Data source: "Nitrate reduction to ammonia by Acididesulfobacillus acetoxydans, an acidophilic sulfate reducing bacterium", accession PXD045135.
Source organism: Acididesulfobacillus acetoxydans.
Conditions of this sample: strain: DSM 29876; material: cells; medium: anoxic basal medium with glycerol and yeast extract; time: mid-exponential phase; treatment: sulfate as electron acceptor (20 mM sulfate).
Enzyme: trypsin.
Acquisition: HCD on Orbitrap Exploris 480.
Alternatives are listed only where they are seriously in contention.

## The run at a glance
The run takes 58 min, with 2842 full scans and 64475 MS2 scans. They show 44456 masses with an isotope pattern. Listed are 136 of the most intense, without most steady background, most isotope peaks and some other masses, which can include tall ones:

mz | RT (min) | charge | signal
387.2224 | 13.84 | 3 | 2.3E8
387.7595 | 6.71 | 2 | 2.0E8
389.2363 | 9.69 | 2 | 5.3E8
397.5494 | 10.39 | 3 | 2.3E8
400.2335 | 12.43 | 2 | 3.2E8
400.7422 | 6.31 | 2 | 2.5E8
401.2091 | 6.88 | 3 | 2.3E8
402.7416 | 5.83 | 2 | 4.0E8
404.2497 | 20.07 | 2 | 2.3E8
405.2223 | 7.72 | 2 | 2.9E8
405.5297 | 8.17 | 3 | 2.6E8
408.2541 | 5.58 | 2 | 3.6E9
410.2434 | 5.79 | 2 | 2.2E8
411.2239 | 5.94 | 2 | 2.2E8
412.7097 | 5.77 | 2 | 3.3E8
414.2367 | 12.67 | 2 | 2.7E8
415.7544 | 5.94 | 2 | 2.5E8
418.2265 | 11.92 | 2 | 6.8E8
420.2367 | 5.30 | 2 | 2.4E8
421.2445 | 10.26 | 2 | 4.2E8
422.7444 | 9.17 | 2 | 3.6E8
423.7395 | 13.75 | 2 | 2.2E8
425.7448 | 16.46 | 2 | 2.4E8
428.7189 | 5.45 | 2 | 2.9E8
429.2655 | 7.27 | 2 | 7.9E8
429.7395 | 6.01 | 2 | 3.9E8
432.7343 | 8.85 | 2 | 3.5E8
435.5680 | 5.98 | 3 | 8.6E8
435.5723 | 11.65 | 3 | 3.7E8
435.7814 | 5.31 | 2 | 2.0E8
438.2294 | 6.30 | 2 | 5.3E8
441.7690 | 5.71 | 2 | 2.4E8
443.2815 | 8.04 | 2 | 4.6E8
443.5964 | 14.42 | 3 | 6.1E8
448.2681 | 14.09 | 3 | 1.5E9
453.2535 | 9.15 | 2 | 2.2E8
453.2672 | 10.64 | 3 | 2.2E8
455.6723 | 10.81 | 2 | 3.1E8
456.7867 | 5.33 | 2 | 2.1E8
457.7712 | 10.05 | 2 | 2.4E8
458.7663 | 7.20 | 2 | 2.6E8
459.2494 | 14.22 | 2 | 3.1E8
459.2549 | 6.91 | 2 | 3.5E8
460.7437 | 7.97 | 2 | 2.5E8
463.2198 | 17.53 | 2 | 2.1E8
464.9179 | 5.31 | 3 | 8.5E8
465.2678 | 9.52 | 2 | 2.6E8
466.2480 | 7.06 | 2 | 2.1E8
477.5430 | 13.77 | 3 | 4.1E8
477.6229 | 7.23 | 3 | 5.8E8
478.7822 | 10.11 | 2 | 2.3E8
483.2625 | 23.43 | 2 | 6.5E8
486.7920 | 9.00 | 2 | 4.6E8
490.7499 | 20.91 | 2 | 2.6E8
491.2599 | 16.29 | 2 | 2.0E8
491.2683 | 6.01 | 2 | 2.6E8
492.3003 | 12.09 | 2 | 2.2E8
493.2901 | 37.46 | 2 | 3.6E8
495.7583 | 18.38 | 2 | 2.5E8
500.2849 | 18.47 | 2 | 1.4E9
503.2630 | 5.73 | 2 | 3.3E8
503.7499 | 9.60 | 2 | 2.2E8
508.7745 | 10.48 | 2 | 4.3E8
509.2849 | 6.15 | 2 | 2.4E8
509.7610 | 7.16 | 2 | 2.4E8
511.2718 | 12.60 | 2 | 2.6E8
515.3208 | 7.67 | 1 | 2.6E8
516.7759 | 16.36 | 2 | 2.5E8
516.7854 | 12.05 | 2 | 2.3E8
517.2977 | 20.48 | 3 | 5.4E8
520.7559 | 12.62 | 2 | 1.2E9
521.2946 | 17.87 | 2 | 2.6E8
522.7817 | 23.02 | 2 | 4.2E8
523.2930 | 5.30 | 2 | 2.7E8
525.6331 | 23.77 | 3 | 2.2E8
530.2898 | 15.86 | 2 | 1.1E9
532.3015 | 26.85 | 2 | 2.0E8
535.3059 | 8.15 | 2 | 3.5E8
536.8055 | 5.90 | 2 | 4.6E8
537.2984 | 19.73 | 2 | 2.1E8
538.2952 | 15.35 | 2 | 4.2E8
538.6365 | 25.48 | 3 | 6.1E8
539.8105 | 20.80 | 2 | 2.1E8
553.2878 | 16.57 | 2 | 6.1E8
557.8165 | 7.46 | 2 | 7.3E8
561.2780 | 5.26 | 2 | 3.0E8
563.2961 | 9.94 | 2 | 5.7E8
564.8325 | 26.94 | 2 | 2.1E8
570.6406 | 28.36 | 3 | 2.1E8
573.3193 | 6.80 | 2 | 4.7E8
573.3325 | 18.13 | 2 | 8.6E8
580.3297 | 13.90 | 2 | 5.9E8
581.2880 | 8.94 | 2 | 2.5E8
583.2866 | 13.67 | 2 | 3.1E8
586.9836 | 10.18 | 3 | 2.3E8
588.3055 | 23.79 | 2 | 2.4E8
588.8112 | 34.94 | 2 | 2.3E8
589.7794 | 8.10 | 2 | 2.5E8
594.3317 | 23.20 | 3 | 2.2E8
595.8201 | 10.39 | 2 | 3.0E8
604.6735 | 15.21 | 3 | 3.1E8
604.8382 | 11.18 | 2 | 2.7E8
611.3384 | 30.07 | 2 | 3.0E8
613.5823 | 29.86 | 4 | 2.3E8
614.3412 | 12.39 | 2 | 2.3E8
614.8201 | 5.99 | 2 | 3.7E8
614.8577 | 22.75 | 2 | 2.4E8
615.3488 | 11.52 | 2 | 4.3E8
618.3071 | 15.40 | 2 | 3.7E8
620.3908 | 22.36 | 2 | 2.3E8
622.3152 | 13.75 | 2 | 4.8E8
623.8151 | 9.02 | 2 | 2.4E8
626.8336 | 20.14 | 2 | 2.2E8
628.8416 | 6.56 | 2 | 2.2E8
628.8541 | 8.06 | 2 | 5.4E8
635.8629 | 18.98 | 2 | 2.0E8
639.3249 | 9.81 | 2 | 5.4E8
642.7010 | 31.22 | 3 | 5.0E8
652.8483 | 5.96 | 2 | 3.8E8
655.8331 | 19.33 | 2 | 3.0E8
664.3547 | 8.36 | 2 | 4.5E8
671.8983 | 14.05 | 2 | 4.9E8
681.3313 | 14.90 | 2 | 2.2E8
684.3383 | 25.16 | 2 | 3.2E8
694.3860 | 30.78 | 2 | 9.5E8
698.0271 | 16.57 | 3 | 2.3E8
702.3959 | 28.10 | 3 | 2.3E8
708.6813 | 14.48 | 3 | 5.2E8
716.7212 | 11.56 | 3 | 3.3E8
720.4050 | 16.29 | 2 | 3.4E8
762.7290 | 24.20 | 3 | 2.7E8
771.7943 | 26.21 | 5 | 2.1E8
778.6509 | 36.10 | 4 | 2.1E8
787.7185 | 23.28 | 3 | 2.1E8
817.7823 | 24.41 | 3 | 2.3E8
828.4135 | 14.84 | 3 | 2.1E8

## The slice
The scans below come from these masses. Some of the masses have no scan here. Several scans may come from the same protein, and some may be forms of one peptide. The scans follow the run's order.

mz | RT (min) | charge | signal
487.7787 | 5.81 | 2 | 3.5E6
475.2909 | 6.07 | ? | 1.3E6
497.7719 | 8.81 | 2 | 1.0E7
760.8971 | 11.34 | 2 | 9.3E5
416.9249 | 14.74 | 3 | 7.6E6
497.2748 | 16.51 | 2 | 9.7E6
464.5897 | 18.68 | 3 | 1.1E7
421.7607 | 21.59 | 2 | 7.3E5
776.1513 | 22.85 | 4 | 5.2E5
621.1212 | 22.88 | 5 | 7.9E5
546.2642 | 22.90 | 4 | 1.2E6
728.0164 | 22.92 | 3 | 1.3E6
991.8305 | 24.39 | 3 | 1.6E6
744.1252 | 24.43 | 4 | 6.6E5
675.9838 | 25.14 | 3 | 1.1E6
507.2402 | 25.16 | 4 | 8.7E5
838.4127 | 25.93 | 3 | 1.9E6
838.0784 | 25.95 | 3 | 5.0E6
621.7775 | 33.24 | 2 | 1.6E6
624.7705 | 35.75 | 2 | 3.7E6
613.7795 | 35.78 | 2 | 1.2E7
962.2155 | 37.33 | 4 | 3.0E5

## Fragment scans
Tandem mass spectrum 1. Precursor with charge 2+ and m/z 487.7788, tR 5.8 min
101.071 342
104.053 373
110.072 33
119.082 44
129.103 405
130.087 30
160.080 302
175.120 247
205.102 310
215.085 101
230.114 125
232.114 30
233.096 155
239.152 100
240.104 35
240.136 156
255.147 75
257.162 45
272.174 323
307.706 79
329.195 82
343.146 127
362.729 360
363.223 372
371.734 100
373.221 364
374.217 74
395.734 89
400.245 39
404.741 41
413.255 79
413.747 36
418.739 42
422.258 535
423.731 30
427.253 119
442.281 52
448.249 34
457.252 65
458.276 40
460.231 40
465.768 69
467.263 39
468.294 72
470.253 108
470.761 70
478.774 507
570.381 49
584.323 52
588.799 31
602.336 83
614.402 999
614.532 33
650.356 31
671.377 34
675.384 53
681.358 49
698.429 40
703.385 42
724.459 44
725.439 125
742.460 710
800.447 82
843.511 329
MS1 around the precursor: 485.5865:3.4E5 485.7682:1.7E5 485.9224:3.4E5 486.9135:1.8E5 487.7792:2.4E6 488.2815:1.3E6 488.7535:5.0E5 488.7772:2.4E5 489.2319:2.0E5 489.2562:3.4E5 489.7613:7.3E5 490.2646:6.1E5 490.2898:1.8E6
Ion assignments:
y1: 175.120
y2: 272.174
y3: 373.221
y5: 614.402
y5^2+: 307.706
y6: 742.460
y6^2+: 371.734
y7: 843.511
y7^2+: 422.258
b2: 233.096
b5: 602.336
b6: 703.385
y2-NH3: 255.147
y4-H2O: 468.294
y6-NH3: 725.439
y6-H2O^2+: 362.729
y6-NH3^2+: 363.223
y7-H2O^2+: 413.255
y7-NH3^2+: 413.747
b2-H2O: 215.085
b3-H2O: 343.146
b5-H2O: 584.323
a2: 205.102
parent-H2O^2+: 478.774
internal TQ: 230.114
internal QK: 257.162
imm Q: 101.071
imm M: 104.053
ID: MTQKLTPR
Chance of being right: 0.99
From: asparagine synthase (glutamine-hydrolyzing) (DEACI_2460, A0A8S0WZ31)

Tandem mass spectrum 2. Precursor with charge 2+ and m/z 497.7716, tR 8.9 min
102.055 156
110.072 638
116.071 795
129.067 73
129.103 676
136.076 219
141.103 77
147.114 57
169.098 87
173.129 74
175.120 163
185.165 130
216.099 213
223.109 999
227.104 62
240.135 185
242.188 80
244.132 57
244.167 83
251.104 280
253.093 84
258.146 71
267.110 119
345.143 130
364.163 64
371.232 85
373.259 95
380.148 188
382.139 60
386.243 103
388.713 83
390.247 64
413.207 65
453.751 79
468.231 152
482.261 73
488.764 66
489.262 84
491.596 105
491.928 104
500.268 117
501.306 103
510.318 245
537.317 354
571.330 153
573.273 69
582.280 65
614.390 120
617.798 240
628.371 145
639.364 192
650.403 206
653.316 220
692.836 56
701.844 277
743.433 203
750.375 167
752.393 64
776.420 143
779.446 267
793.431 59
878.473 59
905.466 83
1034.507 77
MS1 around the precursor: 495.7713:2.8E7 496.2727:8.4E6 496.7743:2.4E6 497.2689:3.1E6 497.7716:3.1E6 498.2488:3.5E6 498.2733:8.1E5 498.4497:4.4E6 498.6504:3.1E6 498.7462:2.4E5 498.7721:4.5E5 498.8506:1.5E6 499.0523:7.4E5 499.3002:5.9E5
Ion assignments:
y1: 147.114
y3: 390.247
y4: 537.317
y5: 650.403
y6: 779.446
b2: 216.099
b3: 345.143
y1-H2O: 129.103
parent-H2O^2+: 488.764
parent-NH3^2+: 489.262
imm E: 102.055
ID: TNEIFSRK
Chance of being right: 0.90
From: Universal stress protein (DEACI_0569, A0A8S0X3B0)
Looks chimeric with: SYELKEKP, charge 2, m/z 497.27; its peaks: y1 116.071, y2 244.167, b2 251.104, b3 380.148, y4 501.306, y5 614.390, y6 743.433, b6 750.375, b7 878.473

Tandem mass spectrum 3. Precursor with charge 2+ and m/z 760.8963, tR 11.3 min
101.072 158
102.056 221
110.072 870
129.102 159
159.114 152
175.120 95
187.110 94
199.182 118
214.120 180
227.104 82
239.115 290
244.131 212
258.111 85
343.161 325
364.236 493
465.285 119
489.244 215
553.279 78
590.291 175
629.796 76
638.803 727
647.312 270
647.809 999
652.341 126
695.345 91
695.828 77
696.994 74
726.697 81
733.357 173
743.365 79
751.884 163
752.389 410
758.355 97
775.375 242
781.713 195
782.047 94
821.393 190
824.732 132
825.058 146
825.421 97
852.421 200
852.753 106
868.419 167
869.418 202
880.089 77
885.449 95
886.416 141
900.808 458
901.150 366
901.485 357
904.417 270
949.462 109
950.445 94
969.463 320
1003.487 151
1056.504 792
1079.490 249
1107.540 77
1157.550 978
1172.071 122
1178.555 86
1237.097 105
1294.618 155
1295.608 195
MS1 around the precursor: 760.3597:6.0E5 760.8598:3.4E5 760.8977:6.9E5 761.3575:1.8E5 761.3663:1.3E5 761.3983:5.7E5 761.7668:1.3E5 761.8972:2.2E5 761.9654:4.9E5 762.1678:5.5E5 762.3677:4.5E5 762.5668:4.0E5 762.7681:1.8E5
Ion assignments:
y1: 175.120
y5: 553.279
y6: 652.341
y8: 868.419
y9: 969.463
y10: 1056.504
y11: 1157.550
y12: 1294.618
y12^2+: 647.809
b3: 364.236
b4: 465.285
y12-H2O^2+: 638.803
y13-H2O^2+: 695.345
y13-NH3^2+: 695.828
a2: 199.182
parent-H2O^2+: 751.884
parent-NH3^2+: 752.389
internal HT: 239.115
imm E: 102.056
imm H: 110.072
ID: LIHTSTSEVYGSAR
Chance of being right: 0.99
From: GDP-mannose 4,6 dehydratase (DEACI_0555, A0A8S0VW22)
Looks chimeric with: ELGGNGRKEAGQAQMNKGAGTSAEETTQVEQGTGAEGR, charge 5, m/z 761.77; its peaks: y5 489.244, y6 590.291, y7 647.312, y8 775.375, y9 904.417, y10 1003.487

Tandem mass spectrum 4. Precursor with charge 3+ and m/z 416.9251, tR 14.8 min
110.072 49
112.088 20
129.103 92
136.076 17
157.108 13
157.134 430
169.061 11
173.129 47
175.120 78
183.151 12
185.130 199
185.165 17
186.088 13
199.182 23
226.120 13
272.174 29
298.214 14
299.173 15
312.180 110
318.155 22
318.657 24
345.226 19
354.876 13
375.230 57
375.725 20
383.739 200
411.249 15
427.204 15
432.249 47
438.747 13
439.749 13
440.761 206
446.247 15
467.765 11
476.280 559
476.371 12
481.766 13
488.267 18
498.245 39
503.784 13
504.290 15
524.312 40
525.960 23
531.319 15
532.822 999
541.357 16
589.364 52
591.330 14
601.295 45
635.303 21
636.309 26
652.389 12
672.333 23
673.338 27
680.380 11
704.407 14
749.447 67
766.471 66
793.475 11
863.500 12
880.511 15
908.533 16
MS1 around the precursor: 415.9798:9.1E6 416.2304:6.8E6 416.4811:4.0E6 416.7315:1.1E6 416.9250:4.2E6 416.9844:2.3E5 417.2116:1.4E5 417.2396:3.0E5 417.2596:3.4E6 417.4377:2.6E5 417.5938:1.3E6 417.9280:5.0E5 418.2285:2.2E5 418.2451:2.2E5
Ion assignments:
y1: 175.120
y2: 272.174
y4: 541.357
y6: 766.471
y6^2+: 383.739
y7: 880.511
y7^2+: 440.761
y8^2+: 476.280
y9^2+: 532.822
y10^2+: 589.364
b2: 185.130
b3: 298.214
y1-H2O: 157.108
y5-NH3: 652.389
y6-NH3: 749.447
y6-NH3^2+: 375.230
y7-NH3^2+: 432.249
y8-NH3^2+: 467.765
y9-NH3^2+: 524.312
a2: 157.134
parent-NH3^3+: 411.249
internal AN: 186.088
internal PQ: 226.120
internal LAN: 299.173
imm R-NH3: 112.088
ID: ALLANPQIRPR
Chance of being right: 0.99
From: asparagine synthase (glutamine-hydrolyzing) (DEACI_2460, A0A8S0WZ31)
Looks chimeric with: SLREDALKLHADHR, charge 4, m/z 415.98; its peaks: y2 312.180, y3 427.204, y4 498.245, b5 601.295, y5 635.303, b6 672.333

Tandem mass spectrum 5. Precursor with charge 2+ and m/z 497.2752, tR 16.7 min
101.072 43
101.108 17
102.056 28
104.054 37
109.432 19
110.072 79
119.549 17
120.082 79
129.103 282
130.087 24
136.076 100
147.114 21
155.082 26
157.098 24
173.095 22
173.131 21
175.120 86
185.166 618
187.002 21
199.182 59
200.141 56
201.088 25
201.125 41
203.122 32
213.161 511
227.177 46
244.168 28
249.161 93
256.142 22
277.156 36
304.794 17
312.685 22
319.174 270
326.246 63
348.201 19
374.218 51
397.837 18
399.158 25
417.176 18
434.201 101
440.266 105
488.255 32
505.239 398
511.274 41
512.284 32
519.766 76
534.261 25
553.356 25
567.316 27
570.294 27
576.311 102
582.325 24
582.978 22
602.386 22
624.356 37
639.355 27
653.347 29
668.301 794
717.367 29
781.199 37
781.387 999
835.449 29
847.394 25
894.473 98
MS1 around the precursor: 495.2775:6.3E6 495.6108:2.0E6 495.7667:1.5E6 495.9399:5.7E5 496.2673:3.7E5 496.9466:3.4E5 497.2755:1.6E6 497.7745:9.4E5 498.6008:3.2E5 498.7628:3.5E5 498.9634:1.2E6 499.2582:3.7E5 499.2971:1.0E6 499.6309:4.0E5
Ion assignments:
y1: 175.120
y3: 319.174
y4: 434.201
y5: 505.239
y6: 668.301
y7: 781.387
y8: 894.473
b2: 213.161
b3: 326.246
y4-NH3: 417.176
a2: 185.166
internal LL-CO: 199.182
internal LL: 227.177
internal LY-CO: 249.161
internal LY: 277.156
imm Y: 136.076
ID: VLLYADGSR
Chance of being right: 0.99
From: Universal stress protein (DEACI_0569, A0A8S0X3B0)

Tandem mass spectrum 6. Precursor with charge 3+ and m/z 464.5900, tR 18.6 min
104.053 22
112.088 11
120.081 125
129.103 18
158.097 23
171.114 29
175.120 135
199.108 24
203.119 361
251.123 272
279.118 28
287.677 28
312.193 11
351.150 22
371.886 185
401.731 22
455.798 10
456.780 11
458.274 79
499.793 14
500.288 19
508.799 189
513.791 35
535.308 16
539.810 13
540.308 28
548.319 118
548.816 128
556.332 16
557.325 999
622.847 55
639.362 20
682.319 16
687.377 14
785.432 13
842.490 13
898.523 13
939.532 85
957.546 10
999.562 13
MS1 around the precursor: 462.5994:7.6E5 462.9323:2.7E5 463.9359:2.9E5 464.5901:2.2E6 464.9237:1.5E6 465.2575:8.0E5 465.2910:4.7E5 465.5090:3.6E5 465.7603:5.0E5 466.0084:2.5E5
Ion assignments:
y1: 175.120
y4^2+: 287.677
y6^2+: 401.731
y7^2+: 458.274
y8^2+: 508.799
y9^2+: 557.325
y9^3+: 371.886
y10^2+: 622.847
b2: 279.118
y4-H2O: 556.332
y6-NH3: 785.432
y7-NH3: 898.523
y8-NH3: 999.562
y8-H2O^2+: 499.793
y8-NH3^2+: 500.288
y9-H2O^2+: 548.319
y9-NH3^2+: 548.816
a2: 251.123
internal PT-CO: 171.114
internal PT: 199.108
internal PTL: 312.193
internal PTLLD: 540.308
imm M: 104.053
imm R-NH3: 112.088
imm F: 120.081
ID: FMPTLLDRKDR
Chance of being right: 0.99
From: asparagine synthase (glutamine-hydrolyzing) (DEACI_2460, A0A8S0WZ31)

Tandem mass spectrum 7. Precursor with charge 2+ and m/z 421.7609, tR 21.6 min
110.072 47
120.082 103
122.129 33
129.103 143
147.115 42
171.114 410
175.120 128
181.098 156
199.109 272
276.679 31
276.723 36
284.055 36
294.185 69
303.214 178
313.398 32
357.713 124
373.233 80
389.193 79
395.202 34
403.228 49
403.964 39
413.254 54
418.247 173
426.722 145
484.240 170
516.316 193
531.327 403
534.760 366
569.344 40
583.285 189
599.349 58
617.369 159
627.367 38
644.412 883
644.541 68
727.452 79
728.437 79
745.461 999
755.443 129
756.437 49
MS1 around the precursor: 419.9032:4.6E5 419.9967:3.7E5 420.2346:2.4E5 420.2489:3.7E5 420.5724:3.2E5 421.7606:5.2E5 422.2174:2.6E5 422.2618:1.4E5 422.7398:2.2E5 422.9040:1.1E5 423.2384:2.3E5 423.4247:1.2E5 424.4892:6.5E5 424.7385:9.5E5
Ion assignments:
y1: 147.115
y2: 303.214
y3: 418.247
y4: 531.327
y5: 644.412
y6: 745.461
y6^2+: 373.233
b2: 199.109
y1-H2O: 129.103
y6-H2O: 727.452
y6-NH3: 728.437
b2-H2O: 181.098
b3-H2O: 294.185
a2: 171.114
parent-NH3^2+: 413.254
ID: PTLLDRK
Chance of being right: 0.99
From: asparagine synthase (glutamine-hydrolyzing) (DEACI_2460, A0A8S0WZ31)

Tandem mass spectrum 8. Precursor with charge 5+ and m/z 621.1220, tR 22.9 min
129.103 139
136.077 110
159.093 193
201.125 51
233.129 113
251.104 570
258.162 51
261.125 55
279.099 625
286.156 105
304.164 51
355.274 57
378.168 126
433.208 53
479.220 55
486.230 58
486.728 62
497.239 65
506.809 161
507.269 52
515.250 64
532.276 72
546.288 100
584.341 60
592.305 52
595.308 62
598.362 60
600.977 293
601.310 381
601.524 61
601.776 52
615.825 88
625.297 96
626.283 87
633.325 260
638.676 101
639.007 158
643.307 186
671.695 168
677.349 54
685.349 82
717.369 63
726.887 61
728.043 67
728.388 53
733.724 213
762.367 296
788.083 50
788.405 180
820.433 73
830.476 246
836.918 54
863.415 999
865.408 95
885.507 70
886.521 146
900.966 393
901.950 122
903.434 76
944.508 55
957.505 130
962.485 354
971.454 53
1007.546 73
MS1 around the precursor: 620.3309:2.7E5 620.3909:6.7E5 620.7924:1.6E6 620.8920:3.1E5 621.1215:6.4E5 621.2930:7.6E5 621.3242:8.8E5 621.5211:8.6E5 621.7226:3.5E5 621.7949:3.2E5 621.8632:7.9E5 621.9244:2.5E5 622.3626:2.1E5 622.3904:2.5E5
Ion assignments:
y7: 830.476
y11^2+: 677.349
y12^2+: 726.887
y15^2+: 900.966
y15^3+: 600.977
y16^2+: 957.505
y16^3+: 638.676
y17^3+: 671.695
y18^3+: 733.724
y19^3+: 788.083
y20^3+: 820.433
b5: 515.250
b6: 643.307
b8: 903.434
y1-H2O: 129.103
b5-H2O: 497.239
b6-H2O: 625.297
b6-NH3: 626.283
imm Y: 136.077
imm W: 159.093
y15^3+ iso1: 601.310
y16^3+ iso1: 639.007
ID: QGLTDQPYWVLPNHVHRDDPETTVRK
Chance of being right: 0.90
From: asparagine synthase (glutamine-hydrolyzing) (DEACI_2460, A0A8S0WZ31)
Looks chimeric with: DYVTESLEER, charge 2, m/z 620.79; its peaks: b2 279.099, y2 304.164, b3 378.168, y3 433.208, b4 479.220, y4 546.288, y5 633.325, y6 762.367, y7 863.415, y8 962.485

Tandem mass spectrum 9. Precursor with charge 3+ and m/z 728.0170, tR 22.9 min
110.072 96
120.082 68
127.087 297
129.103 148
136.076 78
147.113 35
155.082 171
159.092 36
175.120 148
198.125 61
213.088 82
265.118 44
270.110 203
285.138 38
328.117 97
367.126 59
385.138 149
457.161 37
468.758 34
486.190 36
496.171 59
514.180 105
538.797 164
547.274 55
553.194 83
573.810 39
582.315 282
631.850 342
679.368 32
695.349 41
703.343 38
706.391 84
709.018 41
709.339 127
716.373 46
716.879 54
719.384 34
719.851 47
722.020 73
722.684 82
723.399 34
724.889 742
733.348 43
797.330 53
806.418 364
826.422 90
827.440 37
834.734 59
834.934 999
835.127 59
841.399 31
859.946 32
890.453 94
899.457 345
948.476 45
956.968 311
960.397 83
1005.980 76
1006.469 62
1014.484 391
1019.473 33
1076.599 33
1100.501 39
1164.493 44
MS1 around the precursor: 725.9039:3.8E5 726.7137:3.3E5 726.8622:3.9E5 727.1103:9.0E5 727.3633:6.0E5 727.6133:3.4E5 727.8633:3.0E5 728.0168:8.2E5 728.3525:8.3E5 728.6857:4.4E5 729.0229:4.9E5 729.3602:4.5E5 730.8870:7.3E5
Ion assignments:
y1: 175.120
y9: 1076.599
y9^2+: 538.797
y10^2+: 582.315
y11^2+: 631.850
y12^2+: 724.889
y13^2+: 806.418
y14^2+: 834.934
y15^2+: 899.457
y16^2+: 956.968
y17^2+: 1014.484
b2: 155.082
b3: 270.110
b4: 385.138
b5: 514.180
y12-NH3^2+: 716.373
y14-NH3^2+: 826.422
y15-H2O^2+: 890.453
b4-H2O: 367.126
b5-H2O: 496.171
b6-H2O: 553.194
a2: 127.087
internal PD: 213.088
internal PDD: 328.117
internal PDDE: 457.161
imm H: 110.072
imm F: 120.082
imm Y: 136.076
imm W: 159.092
y12-NH3^2+ iso1: 716.879
ID: GPDDEGYWVSPHVAFGHRR
Chance of being right: 0.99
From: asparagine synthase (glutamine-hydrolyzing) (DEACI_2460, A0A8S0WZ31)

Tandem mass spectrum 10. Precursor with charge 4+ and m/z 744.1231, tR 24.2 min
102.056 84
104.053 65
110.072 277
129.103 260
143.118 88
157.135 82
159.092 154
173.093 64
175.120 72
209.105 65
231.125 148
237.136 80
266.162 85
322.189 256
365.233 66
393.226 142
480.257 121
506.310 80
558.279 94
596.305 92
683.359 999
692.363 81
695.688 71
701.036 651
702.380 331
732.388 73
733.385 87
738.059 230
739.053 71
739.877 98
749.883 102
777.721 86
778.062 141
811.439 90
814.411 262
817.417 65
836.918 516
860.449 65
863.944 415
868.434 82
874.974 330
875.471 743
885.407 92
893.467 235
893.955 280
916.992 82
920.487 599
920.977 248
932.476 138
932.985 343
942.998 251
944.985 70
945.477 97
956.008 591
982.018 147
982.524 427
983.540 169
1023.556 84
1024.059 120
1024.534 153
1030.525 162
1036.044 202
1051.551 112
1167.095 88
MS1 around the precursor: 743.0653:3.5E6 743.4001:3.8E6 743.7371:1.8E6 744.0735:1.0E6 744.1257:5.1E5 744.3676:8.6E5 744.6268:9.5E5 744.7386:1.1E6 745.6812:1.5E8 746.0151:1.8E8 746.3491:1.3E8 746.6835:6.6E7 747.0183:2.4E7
Compared with scan 8, the neutral mass is about 128.11 Da lighter. Moved by the same mass, divided by the ion's charge: scan 8's y7 to 702.380 (y6 here), y15^2+ to 836.918 (y14^2+ here), y15^3+ to 558.279 (y14^3+ here), y16^2+ to 893.467 (y15^2+ here), y20^3+ to 777.721 (y19^3+ here).
Ion assignments:
y1: 175.120
y6: 702.380
y7: 817.417
y14^2+: 836.918
y14^3+: 558.279
y15^2+: 893.467
y16^2+: 942.998
y17^2+: 1036.044
y19^3+: 777.721
b8-H2O: 885.407
parent-NH3^4+: 739.877
imm E: 102.056
imm H: 110.072
imm W: 159.092
y19^3+ iso1: 778.062
ID: QGLTDQPYWVLPNHVHRDDPETTVR
Chance of being right: 0.90
From: asparagine synthase (glutamine-hydrolyzing) (DEACI_2460, A0A8S0WZ31)

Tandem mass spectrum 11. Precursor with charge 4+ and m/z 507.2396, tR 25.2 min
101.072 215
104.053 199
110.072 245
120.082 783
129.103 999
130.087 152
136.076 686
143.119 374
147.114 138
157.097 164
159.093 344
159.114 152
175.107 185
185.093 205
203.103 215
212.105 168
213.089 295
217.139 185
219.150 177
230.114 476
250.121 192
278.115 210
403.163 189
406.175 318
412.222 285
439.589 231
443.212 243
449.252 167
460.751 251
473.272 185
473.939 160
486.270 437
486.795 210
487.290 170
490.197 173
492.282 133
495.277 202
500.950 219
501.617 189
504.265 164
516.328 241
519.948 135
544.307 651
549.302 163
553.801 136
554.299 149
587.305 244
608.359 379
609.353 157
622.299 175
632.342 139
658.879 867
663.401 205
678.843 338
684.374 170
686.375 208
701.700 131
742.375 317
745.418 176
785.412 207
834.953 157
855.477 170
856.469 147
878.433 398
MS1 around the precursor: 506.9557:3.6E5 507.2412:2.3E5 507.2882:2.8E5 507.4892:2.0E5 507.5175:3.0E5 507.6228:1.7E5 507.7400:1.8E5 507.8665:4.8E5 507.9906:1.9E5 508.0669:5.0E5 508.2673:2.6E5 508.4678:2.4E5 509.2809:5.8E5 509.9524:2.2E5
Relative to scan 9, the neutral mass is about 156.10 Da lighter. Shifted by that mass, divided by the ion's charge: that scan's y9^2+ to 460.751 (y8^2+ here), y10^2+ to 504.265 (y9^2+ here), y11^2+ to 553.801 (y10^2+ here).
Ion assignments:
y5: 587.305
y6: 686.375
y7^2+: 412.222
y8^2+: 460.751
y9^2+: 504.265
y10^2+: 553.801
y4-NH3^2+: 250.121
imm H: 110.072
imm F: 120.082
imm Y: 136.076
imm W: 159.093
y10^2+ iso1: 554.299
ID: GPDDEGYWVSPHVAFGHR
Chance of being right: 0.90
From: asparagine synthase (glutamine-hydrolyzing) (DEACI_2460, A0A8S0WZ31)

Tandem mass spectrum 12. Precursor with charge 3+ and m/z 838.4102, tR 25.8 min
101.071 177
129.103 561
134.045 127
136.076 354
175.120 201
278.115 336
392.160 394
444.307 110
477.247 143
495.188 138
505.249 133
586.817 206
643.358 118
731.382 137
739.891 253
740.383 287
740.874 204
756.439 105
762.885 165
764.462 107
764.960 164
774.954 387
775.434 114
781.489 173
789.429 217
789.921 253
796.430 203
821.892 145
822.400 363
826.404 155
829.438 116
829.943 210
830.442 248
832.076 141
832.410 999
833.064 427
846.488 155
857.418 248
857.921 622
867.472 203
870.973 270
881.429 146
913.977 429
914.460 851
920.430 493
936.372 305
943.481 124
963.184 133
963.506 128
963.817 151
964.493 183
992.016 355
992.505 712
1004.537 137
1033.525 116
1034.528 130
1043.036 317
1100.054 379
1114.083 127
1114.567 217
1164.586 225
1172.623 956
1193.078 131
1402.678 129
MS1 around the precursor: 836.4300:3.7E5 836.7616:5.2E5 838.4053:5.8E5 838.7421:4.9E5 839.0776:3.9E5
Ion assignments:
y1: 175.120
y3: 444.307
y6: 789.429
y12^2+: 740.874
y13^2+: 822.400
y14^2+: 857.921
y15^2+: 914.460
y17^2+: 992.505
y18^2+: 1043.036
y19^2+: 1100.054
y20^2+: 1164.586
y21^2+: 1193.078
b10: 1033.525
y18-NH3^2+: 1034.528
a1: 101.071
parent-H2O^3+: 832.410
imm Y: 136.076
ID: QGENTGVLAYN[Deamidated]GELYNTEDLRR
Chance of being right: 0.45
Also possible: QGENTGVLAYNGELYN[Deamidated]TEDLRR [0.35]
From: asparagine synthase (glutamine-hydrolyzing) (DEACI_2460, A0A8S0WZ31), if the peptide is right

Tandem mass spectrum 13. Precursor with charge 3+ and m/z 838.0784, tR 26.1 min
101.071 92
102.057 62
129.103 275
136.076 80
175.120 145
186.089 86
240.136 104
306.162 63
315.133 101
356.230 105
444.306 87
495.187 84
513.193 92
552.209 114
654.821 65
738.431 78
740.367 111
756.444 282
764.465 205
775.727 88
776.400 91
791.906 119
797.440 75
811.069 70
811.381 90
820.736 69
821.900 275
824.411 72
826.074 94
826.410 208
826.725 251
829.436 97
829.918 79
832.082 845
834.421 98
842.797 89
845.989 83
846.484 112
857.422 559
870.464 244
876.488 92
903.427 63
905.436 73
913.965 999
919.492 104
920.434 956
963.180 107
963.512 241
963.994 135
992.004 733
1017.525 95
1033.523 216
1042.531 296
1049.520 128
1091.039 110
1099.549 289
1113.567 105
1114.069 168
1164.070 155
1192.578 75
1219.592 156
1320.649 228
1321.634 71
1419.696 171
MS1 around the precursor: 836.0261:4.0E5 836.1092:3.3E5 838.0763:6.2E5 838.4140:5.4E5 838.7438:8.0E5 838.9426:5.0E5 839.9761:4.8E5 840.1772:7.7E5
Ion assignments:
y1: 175.120
y3: 444.306
y12^2+: 740.367
y13^2+: 821.900
y14^2+: 857.422
y15^2+: 913.965
y17^2+: 992.004
y18^2+: 1042.531
y19^2+: 1099.549
y20^2+: 1164.070
y21^2+: 1192.578
b2: 186.089
b3: 315.133
y8-NH3: 1049.520
y15-NH3^2+: 905.436
y18-H2O^2+: 1033.523
y19-NH3^2+: 1091.039
b5-NH3: 513.193
a1: 101.071
parent-H2O^3+: 832.082
imm E: 102.057
imm Y: 136.076
ID: QGENTGVLAYNGELYNTEDLRR
Chance of being right: 0.99
From: asparagine synthase (glutamine-hydrolyzing) (DEACI_2460, A0A8S0WZ31)

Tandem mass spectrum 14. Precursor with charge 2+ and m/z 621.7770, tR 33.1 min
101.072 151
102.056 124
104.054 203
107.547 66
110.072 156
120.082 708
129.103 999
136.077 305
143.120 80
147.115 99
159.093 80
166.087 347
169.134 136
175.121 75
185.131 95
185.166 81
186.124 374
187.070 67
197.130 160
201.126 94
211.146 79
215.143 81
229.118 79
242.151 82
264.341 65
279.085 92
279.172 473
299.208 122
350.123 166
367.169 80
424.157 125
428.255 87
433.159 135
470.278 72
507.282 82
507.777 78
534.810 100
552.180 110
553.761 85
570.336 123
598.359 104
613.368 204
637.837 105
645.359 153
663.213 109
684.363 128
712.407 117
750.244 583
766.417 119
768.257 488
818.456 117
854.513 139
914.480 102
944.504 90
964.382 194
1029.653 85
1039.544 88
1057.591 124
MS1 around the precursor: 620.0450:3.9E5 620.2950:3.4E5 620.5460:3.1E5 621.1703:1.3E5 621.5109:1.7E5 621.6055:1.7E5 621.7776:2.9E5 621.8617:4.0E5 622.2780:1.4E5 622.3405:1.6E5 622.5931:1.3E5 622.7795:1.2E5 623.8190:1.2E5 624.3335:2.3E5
Ion assignments:
y1: 166.087
y2: 279.172
b2: 279.085
b3: 350.123
b5: 552.180
b7: 768.257
b9: 964.382
b6-H2O: 663.213
b7-H2O: 750.244
imm E: 102.056
imm M: 104.054
imm F: 120.082
ID: M[Oxidation]MASDESPVLF
Chance of being right: 0.60
Also possible: MM[Oxidation]ASDESPVLF [0.40]
From: Universal stress protein (DEACI_0569, A0A8S0X3B0)
Looks chimeric with: GKIEAVGGKVEVG, charge 2, m/z 621.86; its peaks: b2 186.124, b3 299.208, b4 428.255, b6 598.359, y7 645.359, b8 712.407, y10 944.504, y11 1057.591

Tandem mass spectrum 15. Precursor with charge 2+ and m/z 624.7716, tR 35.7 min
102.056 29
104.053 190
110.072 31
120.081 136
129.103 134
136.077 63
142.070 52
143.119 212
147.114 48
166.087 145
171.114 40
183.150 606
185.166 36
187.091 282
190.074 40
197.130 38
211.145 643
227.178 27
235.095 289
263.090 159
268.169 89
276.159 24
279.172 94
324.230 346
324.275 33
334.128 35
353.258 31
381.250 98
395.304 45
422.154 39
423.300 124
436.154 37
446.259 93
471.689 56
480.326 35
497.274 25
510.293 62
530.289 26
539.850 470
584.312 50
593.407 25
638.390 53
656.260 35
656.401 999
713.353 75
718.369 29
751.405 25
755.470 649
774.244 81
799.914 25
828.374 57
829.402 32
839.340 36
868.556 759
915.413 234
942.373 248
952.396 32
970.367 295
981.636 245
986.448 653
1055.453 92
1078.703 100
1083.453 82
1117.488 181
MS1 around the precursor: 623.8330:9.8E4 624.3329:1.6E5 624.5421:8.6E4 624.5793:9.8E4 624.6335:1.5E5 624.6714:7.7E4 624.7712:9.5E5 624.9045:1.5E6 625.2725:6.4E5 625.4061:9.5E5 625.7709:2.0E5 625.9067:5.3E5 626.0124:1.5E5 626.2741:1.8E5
Ion assignments:
y1: 166.087
y2: 279.172
y6: 713.353
y7: 828.374
y8: 915.413
y9: 986.448
y10: 1117.488
b2: 263.090
b3: 334.128
b7: 774.244
b9: 970.367
b10: 1083.453
a2: 235.095
a9: 942.373
a10: 1055.453
imm M: 104.053
imm F: 120.081
ID: MMASDESPVLF plus a sodium ion in place of a proton (+21.982 Da), site not determined
Chance of being right: 0.90
From: Universal stress protein (DEACI_0569, A0A8S0X3B0)

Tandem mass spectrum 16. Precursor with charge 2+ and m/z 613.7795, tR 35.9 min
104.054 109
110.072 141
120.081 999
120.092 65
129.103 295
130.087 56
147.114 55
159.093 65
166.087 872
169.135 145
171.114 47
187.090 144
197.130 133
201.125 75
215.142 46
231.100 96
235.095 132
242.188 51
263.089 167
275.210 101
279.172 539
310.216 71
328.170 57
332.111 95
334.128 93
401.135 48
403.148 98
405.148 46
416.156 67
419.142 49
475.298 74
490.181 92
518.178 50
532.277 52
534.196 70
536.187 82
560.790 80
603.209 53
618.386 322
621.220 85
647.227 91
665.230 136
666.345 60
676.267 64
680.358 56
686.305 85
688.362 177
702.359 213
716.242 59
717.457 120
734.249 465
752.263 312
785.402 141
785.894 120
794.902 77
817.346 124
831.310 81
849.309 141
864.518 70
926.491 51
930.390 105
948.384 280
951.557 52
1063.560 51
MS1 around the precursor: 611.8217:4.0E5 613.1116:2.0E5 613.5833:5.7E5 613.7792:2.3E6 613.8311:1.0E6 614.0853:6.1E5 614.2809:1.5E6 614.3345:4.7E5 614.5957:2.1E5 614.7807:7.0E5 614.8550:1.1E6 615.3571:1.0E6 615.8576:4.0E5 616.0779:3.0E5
Compared with scan 15, the neutral mass is about 21.98 Da lighter. Shared peaks include that scan's b2, b3, y1 and y2. Moved by the same mass: that scan's b7 to 752.263, b9 to 948.384.
Ion assignments:
y1: 166.087
y2: 279.172
y4: 475.298
b2: 263.089
b3: 334.128
b5: 536.187
b6: 665.230
b7: 752.263
b8: 849.309
b9: 948.384
b4-H2O: 403.148
b5-H2O: 518.178
b7-H2O: 734.249
b8-H2O: 831.310
a2: 235.095
internal PV-CO: 169.135
internal PV: 197.130
internal PVL: 310.216
internal SDE: 332.111
internal MASD: 405.148
internal SDES: 419.142
imm M: 104.054
imm F: 120.081
ID: MMASDESPVLF
Chance of being right: 0.99
From: Universal stress protein (DEACI_0569, A0A8S0X3B0)
Looks chimeric with: TPKLDELEHGPWPSFVTEIKK, charge 4, m/z 613.58; its peaks: y1 147.114, y2 275.210, y5 618.386, y6 717.457, y7 864.518, b8 926.491, y8 951.557

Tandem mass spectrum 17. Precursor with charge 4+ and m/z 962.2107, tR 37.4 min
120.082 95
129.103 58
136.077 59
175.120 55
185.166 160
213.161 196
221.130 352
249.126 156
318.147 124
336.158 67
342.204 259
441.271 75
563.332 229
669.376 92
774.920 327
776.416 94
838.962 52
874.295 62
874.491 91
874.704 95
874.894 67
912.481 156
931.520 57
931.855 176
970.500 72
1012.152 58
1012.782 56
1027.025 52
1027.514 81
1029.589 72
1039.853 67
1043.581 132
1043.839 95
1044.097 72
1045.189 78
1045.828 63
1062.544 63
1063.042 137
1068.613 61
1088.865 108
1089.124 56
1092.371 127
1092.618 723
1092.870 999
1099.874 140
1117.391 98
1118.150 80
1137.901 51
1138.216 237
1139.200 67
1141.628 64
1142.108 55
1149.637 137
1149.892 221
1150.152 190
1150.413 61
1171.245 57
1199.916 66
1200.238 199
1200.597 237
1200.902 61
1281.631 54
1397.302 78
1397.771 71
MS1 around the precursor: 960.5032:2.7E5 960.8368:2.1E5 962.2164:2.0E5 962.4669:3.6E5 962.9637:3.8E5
Ion assignments:
y1: 175.120
y9^2+: 563.332
y11^2+: 669.376
y13^2+: 774.920
y14^2+: 838.962
y15^2+: 912.481
y17^2+: 1027.025
y18^2+: 1062.544
y21^2+: 1281.631
y25^3+: 1012.152
y26^3+: 1045.189
y28^3+: 1137.901
y30^3+: 1199.916
b2: 249.126
b3: 336.158
b3-H2O: 318.147
a2: 221.130
imm F: 120.082
imm Y: 136.077
y18^2+ iso1: 1063.042
ID: TFSVDYVDNDKYFQANDFQPNPDAPWIERVVR
Chance of being right: 0.90
From: asparagine synthase (glutamine-hydrolyzing) (DEACI_2460, A0A8S0WZ31)

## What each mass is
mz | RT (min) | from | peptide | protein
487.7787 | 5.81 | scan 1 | MTQKLTPR | asparagine synthase (glutamine-hydrolyzing) (A0A8S0WZ31)
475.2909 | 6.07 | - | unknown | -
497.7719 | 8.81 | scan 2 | TNEIFSRK | Universal stress protein (A0A8S0X3B0)
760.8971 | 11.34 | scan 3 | LIHTSTSEVYGSAR | GDP-mannose 4,6 dehydratase (A0A8S0VW22)
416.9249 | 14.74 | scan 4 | ALLANPQIRPR | asparagine synthase (glutamine-hydrolyzing) (A0A8S0WZ31)
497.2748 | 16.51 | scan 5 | VLLYADGSR | Universal stress protein (A0A8S0X3B0)
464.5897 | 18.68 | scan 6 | FMPTLLDRKDR | asparagine synthase (glutamine-hydrolyzing) (A0A8S0WZ31)
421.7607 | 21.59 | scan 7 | PTLLDRK | asparagine synthase (glutamine-hydrolyzing) (A0A8S0WZ31)
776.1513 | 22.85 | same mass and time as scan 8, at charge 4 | QGLTDQPYWVLPNHVHRDDPETTVRK | asparagine synthase (glutamine-hydrolyzing) (A0A8S0WZ31)
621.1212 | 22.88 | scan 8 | QGLTDQPYWVLPNHVHRDDPETTVRK | asparagine synthase (glutamine-hydrolyzing) (A0A8S0WZ31)
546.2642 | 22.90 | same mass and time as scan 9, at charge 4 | GPDDEGYWVSPHVAFGHRR | asparagine synthase (glutamine-hydrolyzing) (A0A8S0WZ31)
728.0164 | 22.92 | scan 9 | GPDDEGYWVSPHVAFGHRR | asparagine synthase (glutamine-hydrolyzing) (A0A8S0WZ31)
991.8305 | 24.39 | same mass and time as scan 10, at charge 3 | QGLTDQPYWVLPNHVHRDDPETTVR | asparagine synthase (glutamine-hydrolyzing) (A0A8S0WZ31)
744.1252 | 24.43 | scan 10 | QGLTDQPYWVLPNHVHRDDPETTVR | asparagine synthase (glutamine-hydrolyzing) (A0A8S0WZ31)
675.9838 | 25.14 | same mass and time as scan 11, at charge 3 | GPDDEGYWVSPHVAFGHR | asparagine synthase (glutamine-hydrolyzing) (A0A8S0WZ31)
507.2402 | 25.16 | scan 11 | GPDDEGYWVSPHVAFGHR | asparagine synthase (glutamine-hydrolyzing) (A0A8S0WZ31)
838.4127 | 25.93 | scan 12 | QGENTGVLAYN[Deamidated]GELYNTEDLRR (only a guess) | asparagine synthase (glutamine-hydrolyzing) (A0A8S0WZ31), if the peptide is right
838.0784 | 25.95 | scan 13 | QGENTGVLAYNGELYNTEDLRR | asparagine synthase (glutamine-hydrolyzing) (A0A8S0WZ31)
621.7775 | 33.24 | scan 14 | M[Oxidation]MASDESPVLF (site uncertain) | Universal stress protein (A0A8S0X3B0)
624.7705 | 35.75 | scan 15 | MMASDESPVLF with a sodium ion in place of a proton (+21.982 Da); the site is not settled | Universal stress protein (A0A8S0X3B0)
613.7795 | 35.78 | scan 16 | MMASDESPVLF | Universal stress protein (A0A8S0X3B0)
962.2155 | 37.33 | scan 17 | TFSVDYVDNDKYFQANDFQPNPDAPWIERVVR | asparagine synthase (glutamine-hydrolyzing) (A0A8S0WZ31)

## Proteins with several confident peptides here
- Scans 1, 4, 6, 7, 8, 9, 10, 11, 13 and 17: 10 peptides of asparagine synthase (glutamine-hydrolyzing) (DEACI_2460, A0A8S0WZ31). These scans cover residues 24-50, 67-88, 166-176, 216-241, 291-322 and 473-483 of its 624 residues. Scan 12 may belong here too.
- Scans 2, 5, 14, 15 and 16: 3 peptides of Universal stress protein (DEACI_0569, A0A8S0X3B0). These scans cover residues 8-16, 112-119 and 213-223 of its 223 residues.